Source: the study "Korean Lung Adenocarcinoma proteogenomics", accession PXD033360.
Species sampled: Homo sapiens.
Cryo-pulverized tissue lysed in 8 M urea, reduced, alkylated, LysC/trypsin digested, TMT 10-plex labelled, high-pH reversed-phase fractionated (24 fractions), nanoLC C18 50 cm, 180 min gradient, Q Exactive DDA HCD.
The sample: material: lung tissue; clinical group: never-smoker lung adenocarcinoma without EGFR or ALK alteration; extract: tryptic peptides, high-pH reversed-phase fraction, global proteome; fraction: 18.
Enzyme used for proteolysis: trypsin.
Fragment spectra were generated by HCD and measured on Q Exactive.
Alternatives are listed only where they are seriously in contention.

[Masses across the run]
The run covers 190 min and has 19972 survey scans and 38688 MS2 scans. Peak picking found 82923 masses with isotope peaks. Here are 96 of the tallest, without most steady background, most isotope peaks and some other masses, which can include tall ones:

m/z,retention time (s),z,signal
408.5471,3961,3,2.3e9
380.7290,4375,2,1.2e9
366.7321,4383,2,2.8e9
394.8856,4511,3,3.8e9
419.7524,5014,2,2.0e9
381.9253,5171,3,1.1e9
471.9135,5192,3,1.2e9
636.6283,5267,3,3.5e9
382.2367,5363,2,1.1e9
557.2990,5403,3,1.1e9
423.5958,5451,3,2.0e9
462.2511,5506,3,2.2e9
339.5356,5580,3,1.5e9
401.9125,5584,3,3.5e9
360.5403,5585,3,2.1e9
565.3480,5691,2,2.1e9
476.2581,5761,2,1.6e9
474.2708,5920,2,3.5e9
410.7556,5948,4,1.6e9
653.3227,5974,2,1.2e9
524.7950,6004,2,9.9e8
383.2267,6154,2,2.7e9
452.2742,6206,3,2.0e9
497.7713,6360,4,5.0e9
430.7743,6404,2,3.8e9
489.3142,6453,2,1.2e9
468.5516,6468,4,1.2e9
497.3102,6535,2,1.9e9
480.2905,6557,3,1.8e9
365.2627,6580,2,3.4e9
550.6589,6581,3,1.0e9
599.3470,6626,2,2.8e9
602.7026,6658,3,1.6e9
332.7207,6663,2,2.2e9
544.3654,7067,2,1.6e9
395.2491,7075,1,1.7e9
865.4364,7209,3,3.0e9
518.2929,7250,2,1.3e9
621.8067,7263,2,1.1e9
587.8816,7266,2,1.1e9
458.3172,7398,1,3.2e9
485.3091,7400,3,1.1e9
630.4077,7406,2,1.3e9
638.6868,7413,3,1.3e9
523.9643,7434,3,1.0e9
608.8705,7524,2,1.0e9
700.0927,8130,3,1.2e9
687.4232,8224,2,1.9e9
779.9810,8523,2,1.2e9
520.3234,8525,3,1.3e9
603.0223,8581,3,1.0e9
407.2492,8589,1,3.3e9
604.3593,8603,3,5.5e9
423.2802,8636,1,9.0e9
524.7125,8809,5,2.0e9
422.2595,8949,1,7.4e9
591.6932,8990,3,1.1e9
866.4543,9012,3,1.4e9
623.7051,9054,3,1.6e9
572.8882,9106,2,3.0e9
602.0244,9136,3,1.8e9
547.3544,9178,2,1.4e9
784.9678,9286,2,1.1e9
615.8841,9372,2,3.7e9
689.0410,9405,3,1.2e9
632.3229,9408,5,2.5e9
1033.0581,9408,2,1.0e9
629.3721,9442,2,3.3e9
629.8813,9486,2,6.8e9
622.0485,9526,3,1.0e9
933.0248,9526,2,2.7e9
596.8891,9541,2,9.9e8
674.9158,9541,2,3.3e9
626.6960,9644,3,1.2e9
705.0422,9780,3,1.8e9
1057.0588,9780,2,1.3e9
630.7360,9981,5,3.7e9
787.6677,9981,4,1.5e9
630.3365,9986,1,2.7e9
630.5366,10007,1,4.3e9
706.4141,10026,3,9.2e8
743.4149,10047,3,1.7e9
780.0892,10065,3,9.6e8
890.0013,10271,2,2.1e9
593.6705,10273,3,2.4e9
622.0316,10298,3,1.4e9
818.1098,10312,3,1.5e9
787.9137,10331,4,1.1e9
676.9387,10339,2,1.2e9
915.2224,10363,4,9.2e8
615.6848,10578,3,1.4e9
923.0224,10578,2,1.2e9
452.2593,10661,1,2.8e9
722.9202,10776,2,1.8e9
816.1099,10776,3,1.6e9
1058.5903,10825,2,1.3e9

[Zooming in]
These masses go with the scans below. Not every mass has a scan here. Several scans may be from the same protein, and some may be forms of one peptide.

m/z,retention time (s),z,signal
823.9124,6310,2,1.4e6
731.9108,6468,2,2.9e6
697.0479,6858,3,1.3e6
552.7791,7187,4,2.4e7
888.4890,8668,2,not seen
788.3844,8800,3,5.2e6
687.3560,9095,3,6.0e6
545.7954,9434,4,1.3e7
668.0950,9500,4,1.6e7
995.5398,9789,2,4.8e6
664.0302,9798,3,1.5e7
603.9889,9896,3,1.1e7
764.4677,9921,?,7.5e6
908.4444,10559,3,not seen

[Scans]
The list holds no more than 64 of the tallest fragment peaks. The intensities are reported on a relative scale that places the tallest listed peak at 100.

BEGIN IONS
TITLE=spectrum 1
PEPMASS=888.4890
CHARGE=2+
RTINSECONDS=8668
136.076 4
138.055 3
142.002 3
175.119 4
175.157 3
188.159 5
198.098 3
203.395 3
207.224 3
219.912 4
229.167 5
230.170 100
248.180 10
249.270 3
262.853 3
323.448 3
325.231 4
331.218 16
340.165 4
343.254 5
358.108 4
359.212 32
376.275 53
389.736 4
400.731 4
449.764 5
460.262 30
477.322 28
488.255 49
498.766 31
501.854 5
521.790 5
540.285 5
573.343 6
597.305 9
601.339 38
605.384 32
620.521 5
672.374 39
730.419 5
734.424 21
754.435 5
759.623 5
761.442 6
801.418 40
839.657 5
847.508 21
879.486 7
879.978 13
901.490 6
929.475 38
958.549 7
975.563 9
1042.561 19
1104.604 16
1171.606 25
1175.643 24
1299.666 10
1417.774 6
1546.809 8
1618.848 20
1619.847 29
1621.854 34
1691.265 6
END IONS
Best candidate: [+229.1629]-EELAEQLEQTK[+229.1629]
Probability: 0.99
From: Myosin-9 (MYH9, P35579)
Fragment assignments:
m/z 376.275: y1
m/z 477.322: y2
m/z 605.384: y3
m/z 734.424: y4
m/z 847.508: y5
m/z 975.563: y6
m/z 1104.604: y7
m/z 1175.643: y8
m/z 1417.774: y10
m/z 359.212: b1
m/z 488.255: b2
m/z 601.339: b3
m/z 672.374: b4
m/z 801.418: b5
m/z 929.475: b6
m/z 1042.561: b7
m/z 1171.606: b8
m/z 1299.666: b9
m/z 331.218: a1
m/z 460.262: a2
m/z 573.343: a3
m/z 879.486: precursor-H2O++
m/z 879.978: precursor-NH3++
m/z 230.170: whole tag

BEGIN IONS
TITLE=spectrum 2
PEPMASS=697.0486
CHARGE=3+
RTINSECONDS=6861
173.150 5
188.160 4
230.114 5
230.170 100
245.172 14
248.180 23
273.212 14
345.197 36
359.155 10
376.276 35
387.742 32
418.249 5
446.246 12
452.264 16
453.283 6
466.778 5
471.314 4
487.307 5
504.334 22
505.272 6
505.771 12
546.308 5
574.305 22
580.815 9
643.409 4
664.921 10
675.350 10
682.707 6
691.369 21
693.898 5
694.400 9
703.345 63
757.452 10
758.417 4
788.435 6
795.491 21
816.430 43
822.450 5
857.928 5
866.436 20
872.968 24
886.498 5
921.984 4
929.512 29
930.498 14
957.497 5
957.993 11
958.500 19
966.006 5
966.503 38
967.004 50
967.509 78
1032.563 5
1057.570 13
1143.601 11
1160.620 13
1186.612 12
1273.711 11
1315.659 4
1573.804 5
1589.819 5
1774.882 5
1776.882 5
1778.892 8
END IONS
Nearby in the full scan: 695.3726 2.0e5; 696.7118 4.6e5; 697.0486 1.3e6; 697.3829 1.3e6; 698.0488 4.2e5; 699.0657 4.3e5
Best candidate: [+229.1629]-DTQELLQEENRQK[+229.1629]
Probability: 0.99
From: Myosin-9 (MYH9, P35579)
Fragment assignments:
m/z 376.276: y1
m/z 504.334: y2
m/z 387.742: y4++
m/z 452.264: y5++
m/z 1032.563: y6
m/z 1160.620: y7
m/z 580.815: y7++
m/z 1273.711: y8
m/z 693.898: y9++
m/z 758.417: y10++
m/z 822.450: y11++
m/z 872.968: y12++
m/z 345.197: b1
m/z 446.246: b2
m/z 574.305: b3
m/z 703.345: b4
m/z 816.430: b5
m/z 929.512: b6
m/z 1057.570: b7
m/z 1186.612: b8
m/z 1315.659: b9
m/z 487.307: y2-NH3
m/z 643.409: y3-NH3
m/z 757.452: y4-NH3
m/z 886.498: y5-NH3
m/z 1143.601: y7-NH3
m/z 418.249: a2
m/z 546.308: a3
m/z 675.350: a4
m/z 788.435: a5
m/z 691.369: precursor-NH3+++
m/z 230.114: int(TQ)
m/z 359.155: int(TQE)
m/z 230.170: whole tag

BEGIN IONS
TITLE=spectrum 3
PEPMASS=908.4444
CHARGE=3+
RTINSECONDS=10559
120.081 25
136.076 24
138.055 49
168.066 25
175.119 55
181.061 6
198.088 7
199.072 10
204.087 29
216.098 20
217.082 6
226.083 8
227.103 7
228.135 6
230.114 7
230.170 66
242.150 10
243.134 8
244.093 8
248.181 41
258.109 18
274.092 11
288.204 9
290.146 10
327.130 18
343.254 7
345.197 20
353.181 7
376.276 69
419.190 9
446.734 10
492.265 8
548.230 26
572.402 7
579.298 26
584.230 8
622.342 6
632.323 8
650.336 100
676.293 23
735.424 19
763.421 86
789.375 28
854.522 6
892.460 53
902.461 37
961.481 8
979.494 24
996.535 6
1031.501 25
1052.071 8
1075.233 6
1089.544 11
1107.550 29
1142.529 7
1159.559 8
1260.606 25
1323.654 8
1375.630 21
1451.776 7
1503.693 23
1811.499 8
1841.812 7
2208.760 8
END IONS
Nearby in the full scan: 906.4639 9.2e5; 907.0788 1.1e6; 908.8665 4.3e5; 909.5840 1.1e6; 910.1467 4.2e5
Best candidate: [+229.1629]-DFSALESQLQDTQELLQEEN[+0.9840]R
Probability: 0.99
From: Myosin-9 (MYH9, P35579)
Fragment assignments:
m/z 175.119: y1
m/z 290.146: y2
m/z 419.190: y3
m/z 548.230: y4
m/z 676.293: y5
m/z 789.375: y6
m/z 902.461: y7
m/z 1031.501: y8
m/z 1159.559: y9
m/z 1260.606: y10
m/z 1375.630: y11
m/z 1503.693: y12
m/z 345.197: b1
m/z 492.265: b2
m/z 579.298: b3
m/z 650.336: b4
m/z 763.421: b5
m/z 892.460: b6
m/z 979.494: b7
m/z 1107.550: b8
m/z 1142.529: y9-NH3
m/z 632.323: b4-H2O
m/z 961.481: b7-H2O
m/z 1089.544: b8-H2O
m/z 622.342: a4
m/z 735.424: a5
m/z 198.088: int(SQ-H2O)
m/z 199.072: int(ES-H2O)
m/z 216.098: int(SQ)
m/z 217.082: int(ES)
m/z 230.114: int(TQ)
m/z 242.150: int(QL)
m/z 243.134: int(LE)
m/z 244.093: int(QD)
m/z 258.109: int(QE)
m/z 120.081: imm. F
m/z 230.170: whole tag

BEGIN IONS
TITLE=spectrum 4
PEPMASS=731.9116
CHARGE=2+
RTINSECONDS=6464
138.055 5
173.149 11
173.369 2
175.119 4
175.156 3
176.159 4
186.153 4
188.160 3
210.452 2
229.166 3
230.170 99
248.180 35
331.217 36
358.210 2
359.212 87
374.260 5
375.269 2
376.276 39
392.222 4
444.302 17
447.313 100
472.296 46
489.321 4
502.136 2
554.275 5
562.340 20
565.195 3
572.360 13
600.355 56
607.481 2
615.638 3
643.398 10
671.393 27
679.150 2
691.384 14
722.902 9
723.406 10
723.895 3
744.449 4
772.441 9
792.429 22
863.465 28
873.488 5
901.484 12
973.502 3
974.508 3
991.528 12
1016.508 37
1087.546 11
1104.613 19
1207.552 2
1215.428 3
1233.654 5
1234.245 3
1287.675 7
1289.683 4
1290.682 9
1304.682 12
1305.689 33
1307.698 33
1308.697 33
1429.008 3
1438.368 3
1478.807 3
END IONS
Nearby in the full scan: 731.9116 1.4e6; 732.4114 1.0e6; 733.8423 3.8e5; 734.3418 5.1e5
Best candidate: [+229.1629]-ELQATEDAK[+229.1629]
Probability: 0.99
From: Myosin-9 (MYH9, P35579) (or a close relative)
Fragment assignments:
m/z 376.276: y1
m/z 447.313: y2
m/z 562.340: y3
m/z 691.384: y4
m/z 792.429: y5
m/z 863.465: y6
m/z 991.528: y7
m/z 1104.613: y8
m/z 359.212: b1
m/z 472.296: b2
m/z 600.355: b3
m/z 671.393: b4
m/z 772.441: b5
m/z 901.484: b6
m/z 1016.508: b7
m/z 1087.546: b8
m/z 974.508: y7-NH3
m/z 331.217: a1
m/z 444.302: a2
m/z 572.360: a3
m/z 643.398: a4
m/z 744.449: a5
m/z 873.488: a6
m/z 722.902: precursor-H2O++
m/z 230.170: whole tag
m/z 723.406: precursor-H2O++ iso1

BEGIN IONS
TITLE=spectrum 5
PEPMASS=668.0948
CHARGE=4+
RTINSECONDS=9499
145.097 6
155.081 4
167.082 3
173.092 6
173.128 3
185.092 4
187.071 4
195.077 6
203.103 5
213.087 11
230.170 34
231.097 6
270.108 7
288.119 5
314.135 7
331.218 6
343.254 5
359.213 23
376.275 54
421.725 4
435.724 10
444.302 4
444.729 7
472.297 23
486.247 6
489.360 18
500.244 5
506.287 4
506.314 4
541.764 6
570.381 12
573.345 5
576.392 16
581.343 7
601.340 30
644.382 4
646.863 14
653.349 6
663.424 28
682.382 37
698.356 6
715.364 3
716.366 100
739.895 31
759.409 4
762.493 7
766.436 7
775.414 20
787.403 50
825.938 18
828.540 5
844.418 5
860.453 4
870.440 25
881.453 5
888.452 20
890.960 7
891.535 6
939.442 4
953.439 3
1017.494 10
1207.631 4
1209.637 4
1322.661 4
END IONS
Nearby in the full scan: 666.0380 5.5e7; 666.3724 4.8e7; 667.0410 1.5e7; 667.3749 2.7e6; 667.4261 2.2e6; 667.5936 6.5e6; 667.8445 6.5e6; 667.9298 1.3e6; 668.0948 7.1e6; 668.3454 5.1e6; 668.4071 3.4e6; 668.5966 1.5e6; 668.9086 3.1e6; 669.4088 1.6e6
Best candidate: [+229.1629]-ELEDATETADAMNREVSSLK[+229.1629] isolated at M+2
Probability: 0.99
From: Myosin-9 (MYH9, P35579)
Fragment assignments:
m/z 376.275: y1
m/z 489.360: y2
m/z 576.392: y3
m/z 663.424: y4
m/z 762.493: y5
m/z 891.535: y6
m/z 581.343: y8++
m/z 646.863: y9++
m/z 682.382: y10++
m/z 739.895: y11++
m/z 775.414: y12++
m/z 825.938: y13++
m/z 359.213: b1
m/z 472.297: b2
m/z 601.340: b3
m/z 716.366: b4
m/z 787.403: b5
m/z 888.452: b6
m/z 1017.494: b7
m/z 953.439: b15++
m/z 881.453: y14-H2O++
m/z 698.356: b4-H2O
m/z 870.440: b6-H2O
m/z 331.218: a1
m/z 444.302: a2
m/z 573.345: a3
m/z 759.409: a5
m/z 860.453: a6
m/z 145.097: int(AT-CO)
m/z 155.081: int(AT-H2O)
m/z 173.092: int(AT)
m/z 187.071: int(DA)
m/z 203.103: int(TE-CO)
m/z 213.087: int(TE-H2O)
m/z 231.097: int(TE)
m/z 270.108: int(DAT-H2O)
m/z 288.119: int(DAT)
m/z 230.170: whole tag

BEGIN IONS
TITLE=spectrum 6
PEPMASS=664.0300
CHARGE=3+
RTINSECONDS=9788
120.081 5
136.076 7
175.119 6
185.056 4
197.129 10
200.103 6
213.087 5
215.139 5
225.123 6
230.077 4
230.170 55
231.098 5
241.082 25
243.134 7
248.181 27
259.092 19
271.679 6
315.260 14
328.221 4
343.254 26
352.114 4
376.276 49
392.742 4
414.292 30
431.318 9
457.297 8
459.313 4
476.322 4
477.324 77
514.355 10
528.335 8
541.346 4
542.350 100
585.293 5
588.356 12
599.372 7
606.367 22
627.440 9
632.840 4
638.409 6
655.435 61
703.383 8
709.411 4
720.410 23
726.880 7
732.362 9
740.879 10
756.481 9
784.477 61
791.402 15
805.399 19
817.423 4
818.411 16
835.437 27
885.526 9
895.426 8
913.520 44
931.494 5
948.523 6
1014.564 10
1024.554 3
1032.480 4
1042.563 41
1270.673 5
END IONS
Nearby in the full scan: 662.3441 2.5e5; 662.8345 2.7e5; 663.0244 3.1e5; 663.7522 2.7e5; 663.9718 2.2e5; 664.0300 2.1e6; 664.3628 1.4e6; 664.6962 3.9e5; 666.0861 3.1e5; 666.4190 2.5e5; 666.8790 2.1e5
Best candidate: [+229.1629]-IAQLEEQ[+0.9840]LDNETK[+229.1629]
Probability: 0.99
From: Myosin-9 (MYH9, P35579)
Fragment assignments:
m/z 376.276: y1
m/z 477.324: y2
m/z 606.367: y3
m/z 720.410: y4
m/z 835.437: y5
m/z 948.523: y6
m/z 343.254: b1
m/z 414.292: b2
m/z 542.350: b3
m/z 655.435: b4
m/z 784.477: b5
m/z 913.520: b6
m/z 1042.563: b7
m/z 1270.673: b9
m/z 459.313: y2-H2O
m/z 588.356: y3-H2O
m/z 703.383: y4-NH3
m/z 817.423: y5-H2O
m/z 818.411: y5-NH3
m/z 931.494: y6-NH3
m/z 638.409: b4-NH3
m/z 1024.554: b7-H2O
m/z 315.260: a1
m/z 514.355: a3
m/z 627.440: a4
m/z 756.481: a5
m/z 885.526: a6
m/z 1014.564: a7
m/z 200.103: int(AQ)
m/z 213.087: int(ET-H2O)
m/z 215.139: int(LE-CO)
m/z 225.123: int(LE-H2O)
m/z 230.077: int(DN)
m/z 231.098: int(ET)
m/z 241.082: int(EE-H2O)
m/z 243.134: int(LE)
m/z 259.092: int(EE)
m/z 230.170: whole tag

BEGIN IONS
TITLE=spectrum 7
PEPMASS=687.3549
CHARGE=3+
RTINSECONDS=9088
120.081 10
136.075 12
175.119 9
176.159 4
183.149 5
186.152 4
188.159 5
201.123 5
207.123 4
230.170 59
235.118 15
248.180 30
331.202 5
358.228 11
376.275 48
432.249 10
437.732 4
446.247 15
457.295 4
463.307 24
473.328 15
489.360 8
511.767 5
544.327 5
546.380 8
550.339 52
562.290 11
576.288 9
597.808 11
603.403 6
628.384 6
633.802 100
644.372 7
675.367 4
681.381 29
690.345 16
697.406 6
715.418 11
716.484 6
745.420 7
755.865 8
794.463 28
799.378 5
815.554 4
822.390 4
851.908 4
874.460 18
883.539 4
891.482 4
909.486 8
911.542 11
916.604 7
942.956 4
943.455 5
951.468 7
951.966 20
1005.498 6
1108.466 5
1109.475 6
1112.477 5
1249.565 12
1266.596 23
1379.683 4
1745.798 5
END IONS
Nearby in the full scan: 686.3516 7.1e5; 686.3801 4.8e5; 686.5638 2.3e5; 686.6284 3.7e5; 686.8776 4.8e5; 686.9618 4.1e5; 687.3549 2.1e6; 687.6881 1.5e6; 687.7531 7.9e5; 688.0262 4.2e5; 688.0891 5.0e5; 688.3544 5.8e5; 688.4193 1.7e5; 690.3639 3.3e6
Best candidate: [+229.1629]-QFRTEMEDLMSSK[+229.1629]
Probability: 0.99
From: Myosin-9 (MYH9, P35579)
Fragment assignments:
m/z 376.275: y1
m/z 463.307: y2
m/z 550.339: y3
m/z 681.381: y4
m/z 794.463: y5
m/z 909.486: y6
m/z 358.228: b1
m/z 331.202: b3++
m/z 891.482: b5
m/z 446.247: b5++
m/z 511.767: b6++
m/z 576.288: b7++
m/z 1266.596: b8
m/z 633.802: b8++
m/z 1379.683: b9
m/z 690.345: b9++
m/z 755.865: b10++
m/z 799.378: b11++
m/z 644.372: b3-NH3
m/z 745.420: b4-NH3
m/z 874.460: b5-NH3
m/z 437.732: b5-NH3++
m/z 1005.498: b6-NH3
m/z 1249.565: b8-NH3
m/z 120.081: imm. F
m/z 230.170: whole tag

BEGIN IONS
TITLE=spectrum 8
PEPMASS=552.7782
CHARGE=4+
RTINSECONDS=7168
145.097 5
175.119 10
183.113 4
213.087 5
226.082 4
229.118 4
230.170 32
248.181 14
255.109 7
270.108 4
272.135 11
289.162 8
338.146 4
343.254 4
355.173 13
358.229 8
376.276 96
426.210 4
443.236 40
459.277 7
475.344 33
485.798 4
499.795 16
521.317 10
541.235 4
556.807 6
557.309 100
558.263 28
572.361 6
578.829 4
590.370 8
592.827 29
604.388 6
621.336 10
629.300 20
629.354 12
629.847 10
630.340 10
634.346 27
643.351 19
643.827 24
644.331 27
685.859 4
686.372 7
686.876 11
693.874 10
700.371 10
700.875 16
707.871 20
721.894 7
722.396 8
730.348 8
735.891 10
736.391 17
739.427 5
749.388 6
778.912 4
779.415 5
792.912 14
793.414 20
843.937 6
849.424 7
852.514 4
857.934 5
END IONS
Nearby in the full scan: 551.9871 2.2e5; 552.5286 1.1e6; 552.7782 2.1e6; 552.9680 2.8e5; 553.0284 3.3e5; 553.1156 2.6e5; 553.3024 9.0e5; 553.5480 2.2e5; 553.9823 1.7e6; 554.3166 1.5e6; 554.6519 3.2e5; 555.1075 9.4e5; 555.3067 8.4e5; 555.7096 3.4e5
Best candidate: [+229.1629]-LQRELEDATETADAM[+15.9949]NR
Probability: 0.90
From: Myosin-9 (MYH9, P35579)
Fragment assignments:
m/z 175.119: y1
m/z 289.162: y2
m/z 343.254: b1
m/z 499.795: b6++
m/z 557.309: b7++
m/z 592.827: b8++
m/z 643.351: b9++
m/z 707.871: b10++
m/z 272.135: y2-NH3
m/z 443.236: y4-CH4SO
m/z 558.263: y5-CH4SO
m/z 629.300: y6-CH4SO
m/z 338.146: y6-H2O++
m/z 730.348: y7-CH4SO
m/z 739.427: b4-NH3
m/z 852.514: b5-NH3
m/z 634.346: b9-H2O++
m/z 749.388: b11-H2O++
m/z 230.170: whole tag

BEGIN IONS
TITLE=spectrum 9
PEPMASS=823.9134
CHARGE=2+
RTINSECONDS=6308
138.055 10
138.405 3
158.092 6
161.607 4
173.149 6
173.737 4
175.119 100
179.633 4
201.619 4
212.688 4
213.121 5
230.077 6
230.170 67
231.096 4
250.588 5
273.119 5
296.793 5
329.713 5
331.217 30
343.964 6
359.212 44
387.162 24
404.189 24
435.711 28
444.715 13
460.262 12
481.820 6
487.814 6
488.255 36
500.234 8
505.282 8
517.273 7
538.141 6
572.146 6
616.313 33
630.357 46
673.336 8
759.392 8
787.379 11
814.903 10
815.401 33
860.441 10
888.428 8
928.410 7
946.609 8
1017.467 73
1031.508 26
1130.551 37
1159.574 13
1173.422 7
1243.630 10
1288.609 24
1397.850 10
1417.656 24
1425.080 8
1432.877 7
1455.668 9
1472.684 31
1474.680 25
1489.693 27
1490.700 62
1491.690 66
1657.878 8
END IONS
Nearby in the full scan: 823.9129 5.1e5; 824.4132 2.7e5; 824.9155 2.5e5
Best candidate: [+229.1629]-EEQGNTELINDR
Probability: 0.99
From: Myosin-9 (MYH9, P35579)
Fragment assignments:
m/z 175.119: y1
m/z 404.189: y3
m/z 517.273: y4
m/z 630.357: y5
m/z 759.392: y6
m/z 860.441: y7
m/z 1031.508: y9
m/z 1159.574: y10
m/z 1288.609: y11
m/z 359.212: b1
m/z 488.255: b2
m/z 616.313: b3
m/z 673.336: b4
m/z 787.379: b5
m/z 888.428: b6
m/z 1017.467: b7
m/z 1130.551: b8
m/z 1243.630: b9
m/z 158.092: y1-NH3
m/z 273.119: y2-NH3
m/z 387.162: y3-NH3
m/z 1455.668: b11-NH3
m/z 331.217: a1
m/z 460.262: a2
m/z 814.903: precursor-H2O++
m/z 815.401: precursor-NH3++
m/z 230.077: int(ND)
m/z 231.096: int(TE)
m/z 230.170: whole tag

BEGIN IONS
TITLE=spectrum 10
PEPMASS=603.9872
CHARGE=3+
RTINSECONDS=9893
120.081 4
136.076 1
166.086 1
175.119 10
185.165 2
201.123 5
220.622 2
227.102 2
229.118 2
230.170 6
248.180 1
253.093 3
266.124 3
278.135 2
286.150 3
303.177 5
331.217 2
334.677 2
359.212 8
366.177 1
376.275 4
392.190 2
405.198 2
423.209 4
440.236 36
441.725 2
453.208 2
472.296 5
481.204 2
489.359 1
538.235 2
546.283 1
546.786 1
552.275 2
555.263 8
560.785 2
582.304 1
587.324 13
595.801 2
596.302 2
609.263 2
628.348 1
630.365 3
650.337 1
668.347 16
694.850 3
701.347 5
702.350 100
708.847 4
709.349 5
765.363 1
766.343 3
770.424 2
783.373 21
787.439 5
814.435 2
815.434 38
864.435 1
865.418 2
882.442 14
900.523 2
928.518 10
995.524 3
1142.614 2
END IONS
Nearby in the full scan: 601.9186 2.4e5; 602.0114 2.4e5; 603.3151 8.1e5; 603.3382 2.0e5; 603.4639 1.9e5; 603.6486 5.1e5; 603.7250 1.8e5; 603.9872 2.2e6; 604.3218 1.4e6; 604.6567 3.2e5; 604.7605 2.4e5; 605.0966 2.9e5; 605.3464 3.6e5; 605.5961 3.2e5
Best candidate: [+229.1629]-ELDDLLVDLDHQR
Probability: 0.99
From: Myosin-9 (MYH9, P35579)
Fragment assignments:
m/z 175.119: y1
m/z 303.177: y2
m/z 440.236: y3
m/z 220.622: y3++
m/z 555.263: y4
m/z 278.135: y4++
m/z 668.347: y5
m/z 334.677: y5++
m/z 783.373: y6
m/z 392.190: y6++
m/z 882.442: y7
m/z 441.725: y7++
m/z 995.524: y8
m/z 359.212: b1
m/z 472.296: b2
m/z 587.324: b3
m/z 702.350: b4
m/z 815.434: b5
m/z 928.518: b6
m/z 1142.614: b8
m/z 286.150: y2-NH3
m/z 423.209: y3-NH3
m/z 538.235: y4-NH3
m/z 650.337: y5-H2O
m/z 765.363: y6-H2O
m/z 766.343: y6-NH3
m/z 864.435: y7-H2O
m/z 865.418: y7-NH3
m/z 331.217: a1
m/z 787.439: a5
m/z 900.523: a6
m/z 201.123: int(LD-CO)
m/z 229.118: int(LD)
m/z 253.093: int(DH)
m/z 266.124: int(HQ)
m/z 366.177: int(LDH)
m/z 481.204: int(DLDH)
m/z 230.170: whole tag

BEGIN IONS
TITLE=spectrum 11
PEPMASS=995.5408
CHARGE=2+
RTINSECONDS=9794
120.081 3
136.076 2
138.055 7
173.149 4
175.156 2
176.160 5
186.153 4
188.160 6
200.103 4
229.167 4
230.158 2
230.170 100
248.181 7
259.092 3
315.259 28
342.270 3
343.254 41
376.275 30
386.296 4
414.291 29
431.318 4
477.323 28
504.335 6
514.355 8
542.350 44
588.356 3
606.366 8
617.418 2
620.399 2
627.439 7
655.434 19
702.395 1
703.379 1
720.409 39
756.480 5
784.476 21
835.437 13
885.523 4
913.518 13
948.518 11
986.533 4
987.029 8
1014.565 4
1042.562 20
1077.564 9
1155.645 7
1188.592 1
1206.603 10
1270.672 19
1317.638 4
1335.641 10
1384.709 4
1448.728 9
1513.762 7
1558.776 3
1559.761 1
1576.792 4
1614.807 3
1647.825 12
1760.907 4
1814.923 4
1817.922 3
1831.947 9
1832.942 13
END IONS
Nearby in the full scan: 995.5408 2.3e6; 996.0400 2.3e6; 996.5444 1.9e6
The same neutral mass as scan 6, at another charge and at about the same time. Shared peaks include that scan's b7, b9, y1, y2, y3, y4, y5 and y6.
Best candidate: [+229.1629]-IAQLEEQ[+0.9840]LDNETK[+229.1629]
Probability: 0.99
From: Myosin-9 (MYH9, P35579)
Fragment assignments:
m/z 376.275: y1
m/z 477.323: y2
m/z 606.366: y3
m/z 720.409: y4
m/z 835.437: y5
m/z 948.518: y6
m/z 1077.564: y7
m/z 1206.603: y8
m/z 1335.641: y9
m/z 1448.728: y10
m/z 1576.792: y11
m/z 1647.825: y12
m/z 343.254: b1
m/z 414.291: b2
m/z 542.350: b3
m/z 655.434: b4
m/z 784.476: b5
m/z 913.518: b6
m/z 1042.562: b7
m/z 1155.645: b8
m/z 1270.672: b9
m/z 1384.709: b10
m/z 1513.762: b11
m/z 1614.807: b12
m/z 588.356: y3-H2O
m/z 702.395: y4-H2O
m/z 703.379: y4-NH3
m/z 1188.592: y8-H2O
m/z 1317.638: y9-H2O
m/z 1558.776: y11-H2O
m/z 1559.761: y11-NH3
m/z 315.259: a1
m/z 386.296: a2
m/z 514.355: a3
m/z 627.439: a4
m/z 756.480: a5
m/z 885.523: a6
m/z 1014.565: a7
m/z 986.533: precursor-H2O++
m/z 987.029: precursor-NH3++
m/z 200.103: int(AQ)
m/z 259.092: int(EE)
m/z 230.170: whole tag

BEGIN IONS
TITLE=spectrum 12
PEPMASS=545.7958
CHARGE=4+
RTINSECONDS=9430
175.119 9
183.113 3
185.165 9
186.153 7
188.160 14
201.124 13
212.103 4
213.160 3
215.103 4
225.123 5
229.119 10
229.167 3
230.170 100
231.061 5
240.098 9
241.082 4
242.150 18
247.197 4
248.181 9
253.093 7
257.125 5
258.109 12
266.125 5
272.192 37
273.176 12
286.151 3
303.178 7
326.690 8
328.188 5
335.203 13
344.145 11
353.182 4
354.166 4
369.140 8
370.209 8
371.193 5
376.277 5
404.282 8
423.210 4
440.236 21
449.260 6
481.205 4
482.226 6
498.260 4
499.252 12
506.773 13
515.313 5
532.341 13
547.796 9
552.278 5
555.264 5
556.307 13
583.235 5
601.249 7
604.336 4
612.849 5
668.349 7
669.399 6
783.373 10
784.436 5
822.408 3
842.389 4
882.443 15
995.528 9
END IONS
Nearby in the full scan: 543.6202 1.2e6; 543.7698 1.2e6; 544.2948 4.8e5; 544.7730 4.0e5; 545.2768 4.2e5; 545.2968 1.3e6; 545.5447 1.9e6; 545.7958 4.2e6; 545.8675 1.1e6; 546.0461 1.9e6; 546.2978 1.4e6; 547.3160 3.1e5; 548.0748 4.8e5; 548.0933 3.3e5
Best candidate: [+229.1629]-LQQELDDLLVDLDHQR isolated at M+1
Probability: 0.99
From: Myosin-9 (MYH9, P35579)
Fragment assignments:
m/z 175.119: y1
m/z 303.178: y2
m/z 440.236: y3
m/z 555.264: y4
m/z 668.349: y5
m/z 783.373: y6
m/z 882.443: y7
m/z 995.528: y8
m/z 370.209: y9+++
m/z 286.151: y2-NH3
m/z 423.210: y3-NH3
m/z 230.170: whole tag

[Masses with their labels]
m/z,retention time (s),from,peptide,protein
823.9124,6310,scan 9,[+229.1629]-EEQGNTELINDR,MYH9
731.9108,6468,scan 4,[+229.1629]-ELQATEDAK[+229.1629],MYH9 (or a close relative)
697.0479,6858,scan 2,[+229.1629]-DTQELLQEENRQK[+229.1629],MYH9
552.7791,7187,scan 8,[+229.1629]-LQRELEDATETADAM[+15.9949]NR,MYH9
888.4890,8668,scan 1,[+229.1629]-EELAEQLEQTK[+229.1629],MYH9
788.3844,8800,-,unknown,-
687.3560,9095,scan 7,[+229.1629]-QFRTEMEDLMSSK[+229.1629],MYH9
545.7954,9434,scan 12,[+229.1629]-LQQELDDLLVDLDHQR isolated at M+1,MYH9
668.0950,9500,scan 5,[+229.1629]-ELEDATETADAMNREVSSLK[+229.1629] isolated at M+2,MYH9
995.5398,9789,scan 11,[+229.1629]-IAQLEEQ[+0.9840]LDNETK[+229.1629],MYH9
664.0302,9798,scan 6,[+229.1629]-IAQLEEQ[+0.9840]LDNETK[+229.1629],MYH9
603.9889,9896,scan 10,[+229.1629]-ELDDLLVDLDHQR,MYH9
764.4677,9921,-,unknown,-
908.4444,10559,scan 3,[+229.1629]-DFSALESQLQDTQELLQEEN[+0.9840]R,MYH9

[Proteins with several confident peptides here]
- Scans 1, 2, 3, 4, 5, 6, 7, 8, 9, 10, 11 and 12: 11 peptides of Myosin-9 (MYH9, P35579). These scans cover residues 1199-1209, 1302-1324, 1418-1433, 1501-1513, 1547-1555, 1740-1751, 1816-1828 and 1896-1918 of its 1960 residues. 1 of the peptides could also come from a close relative.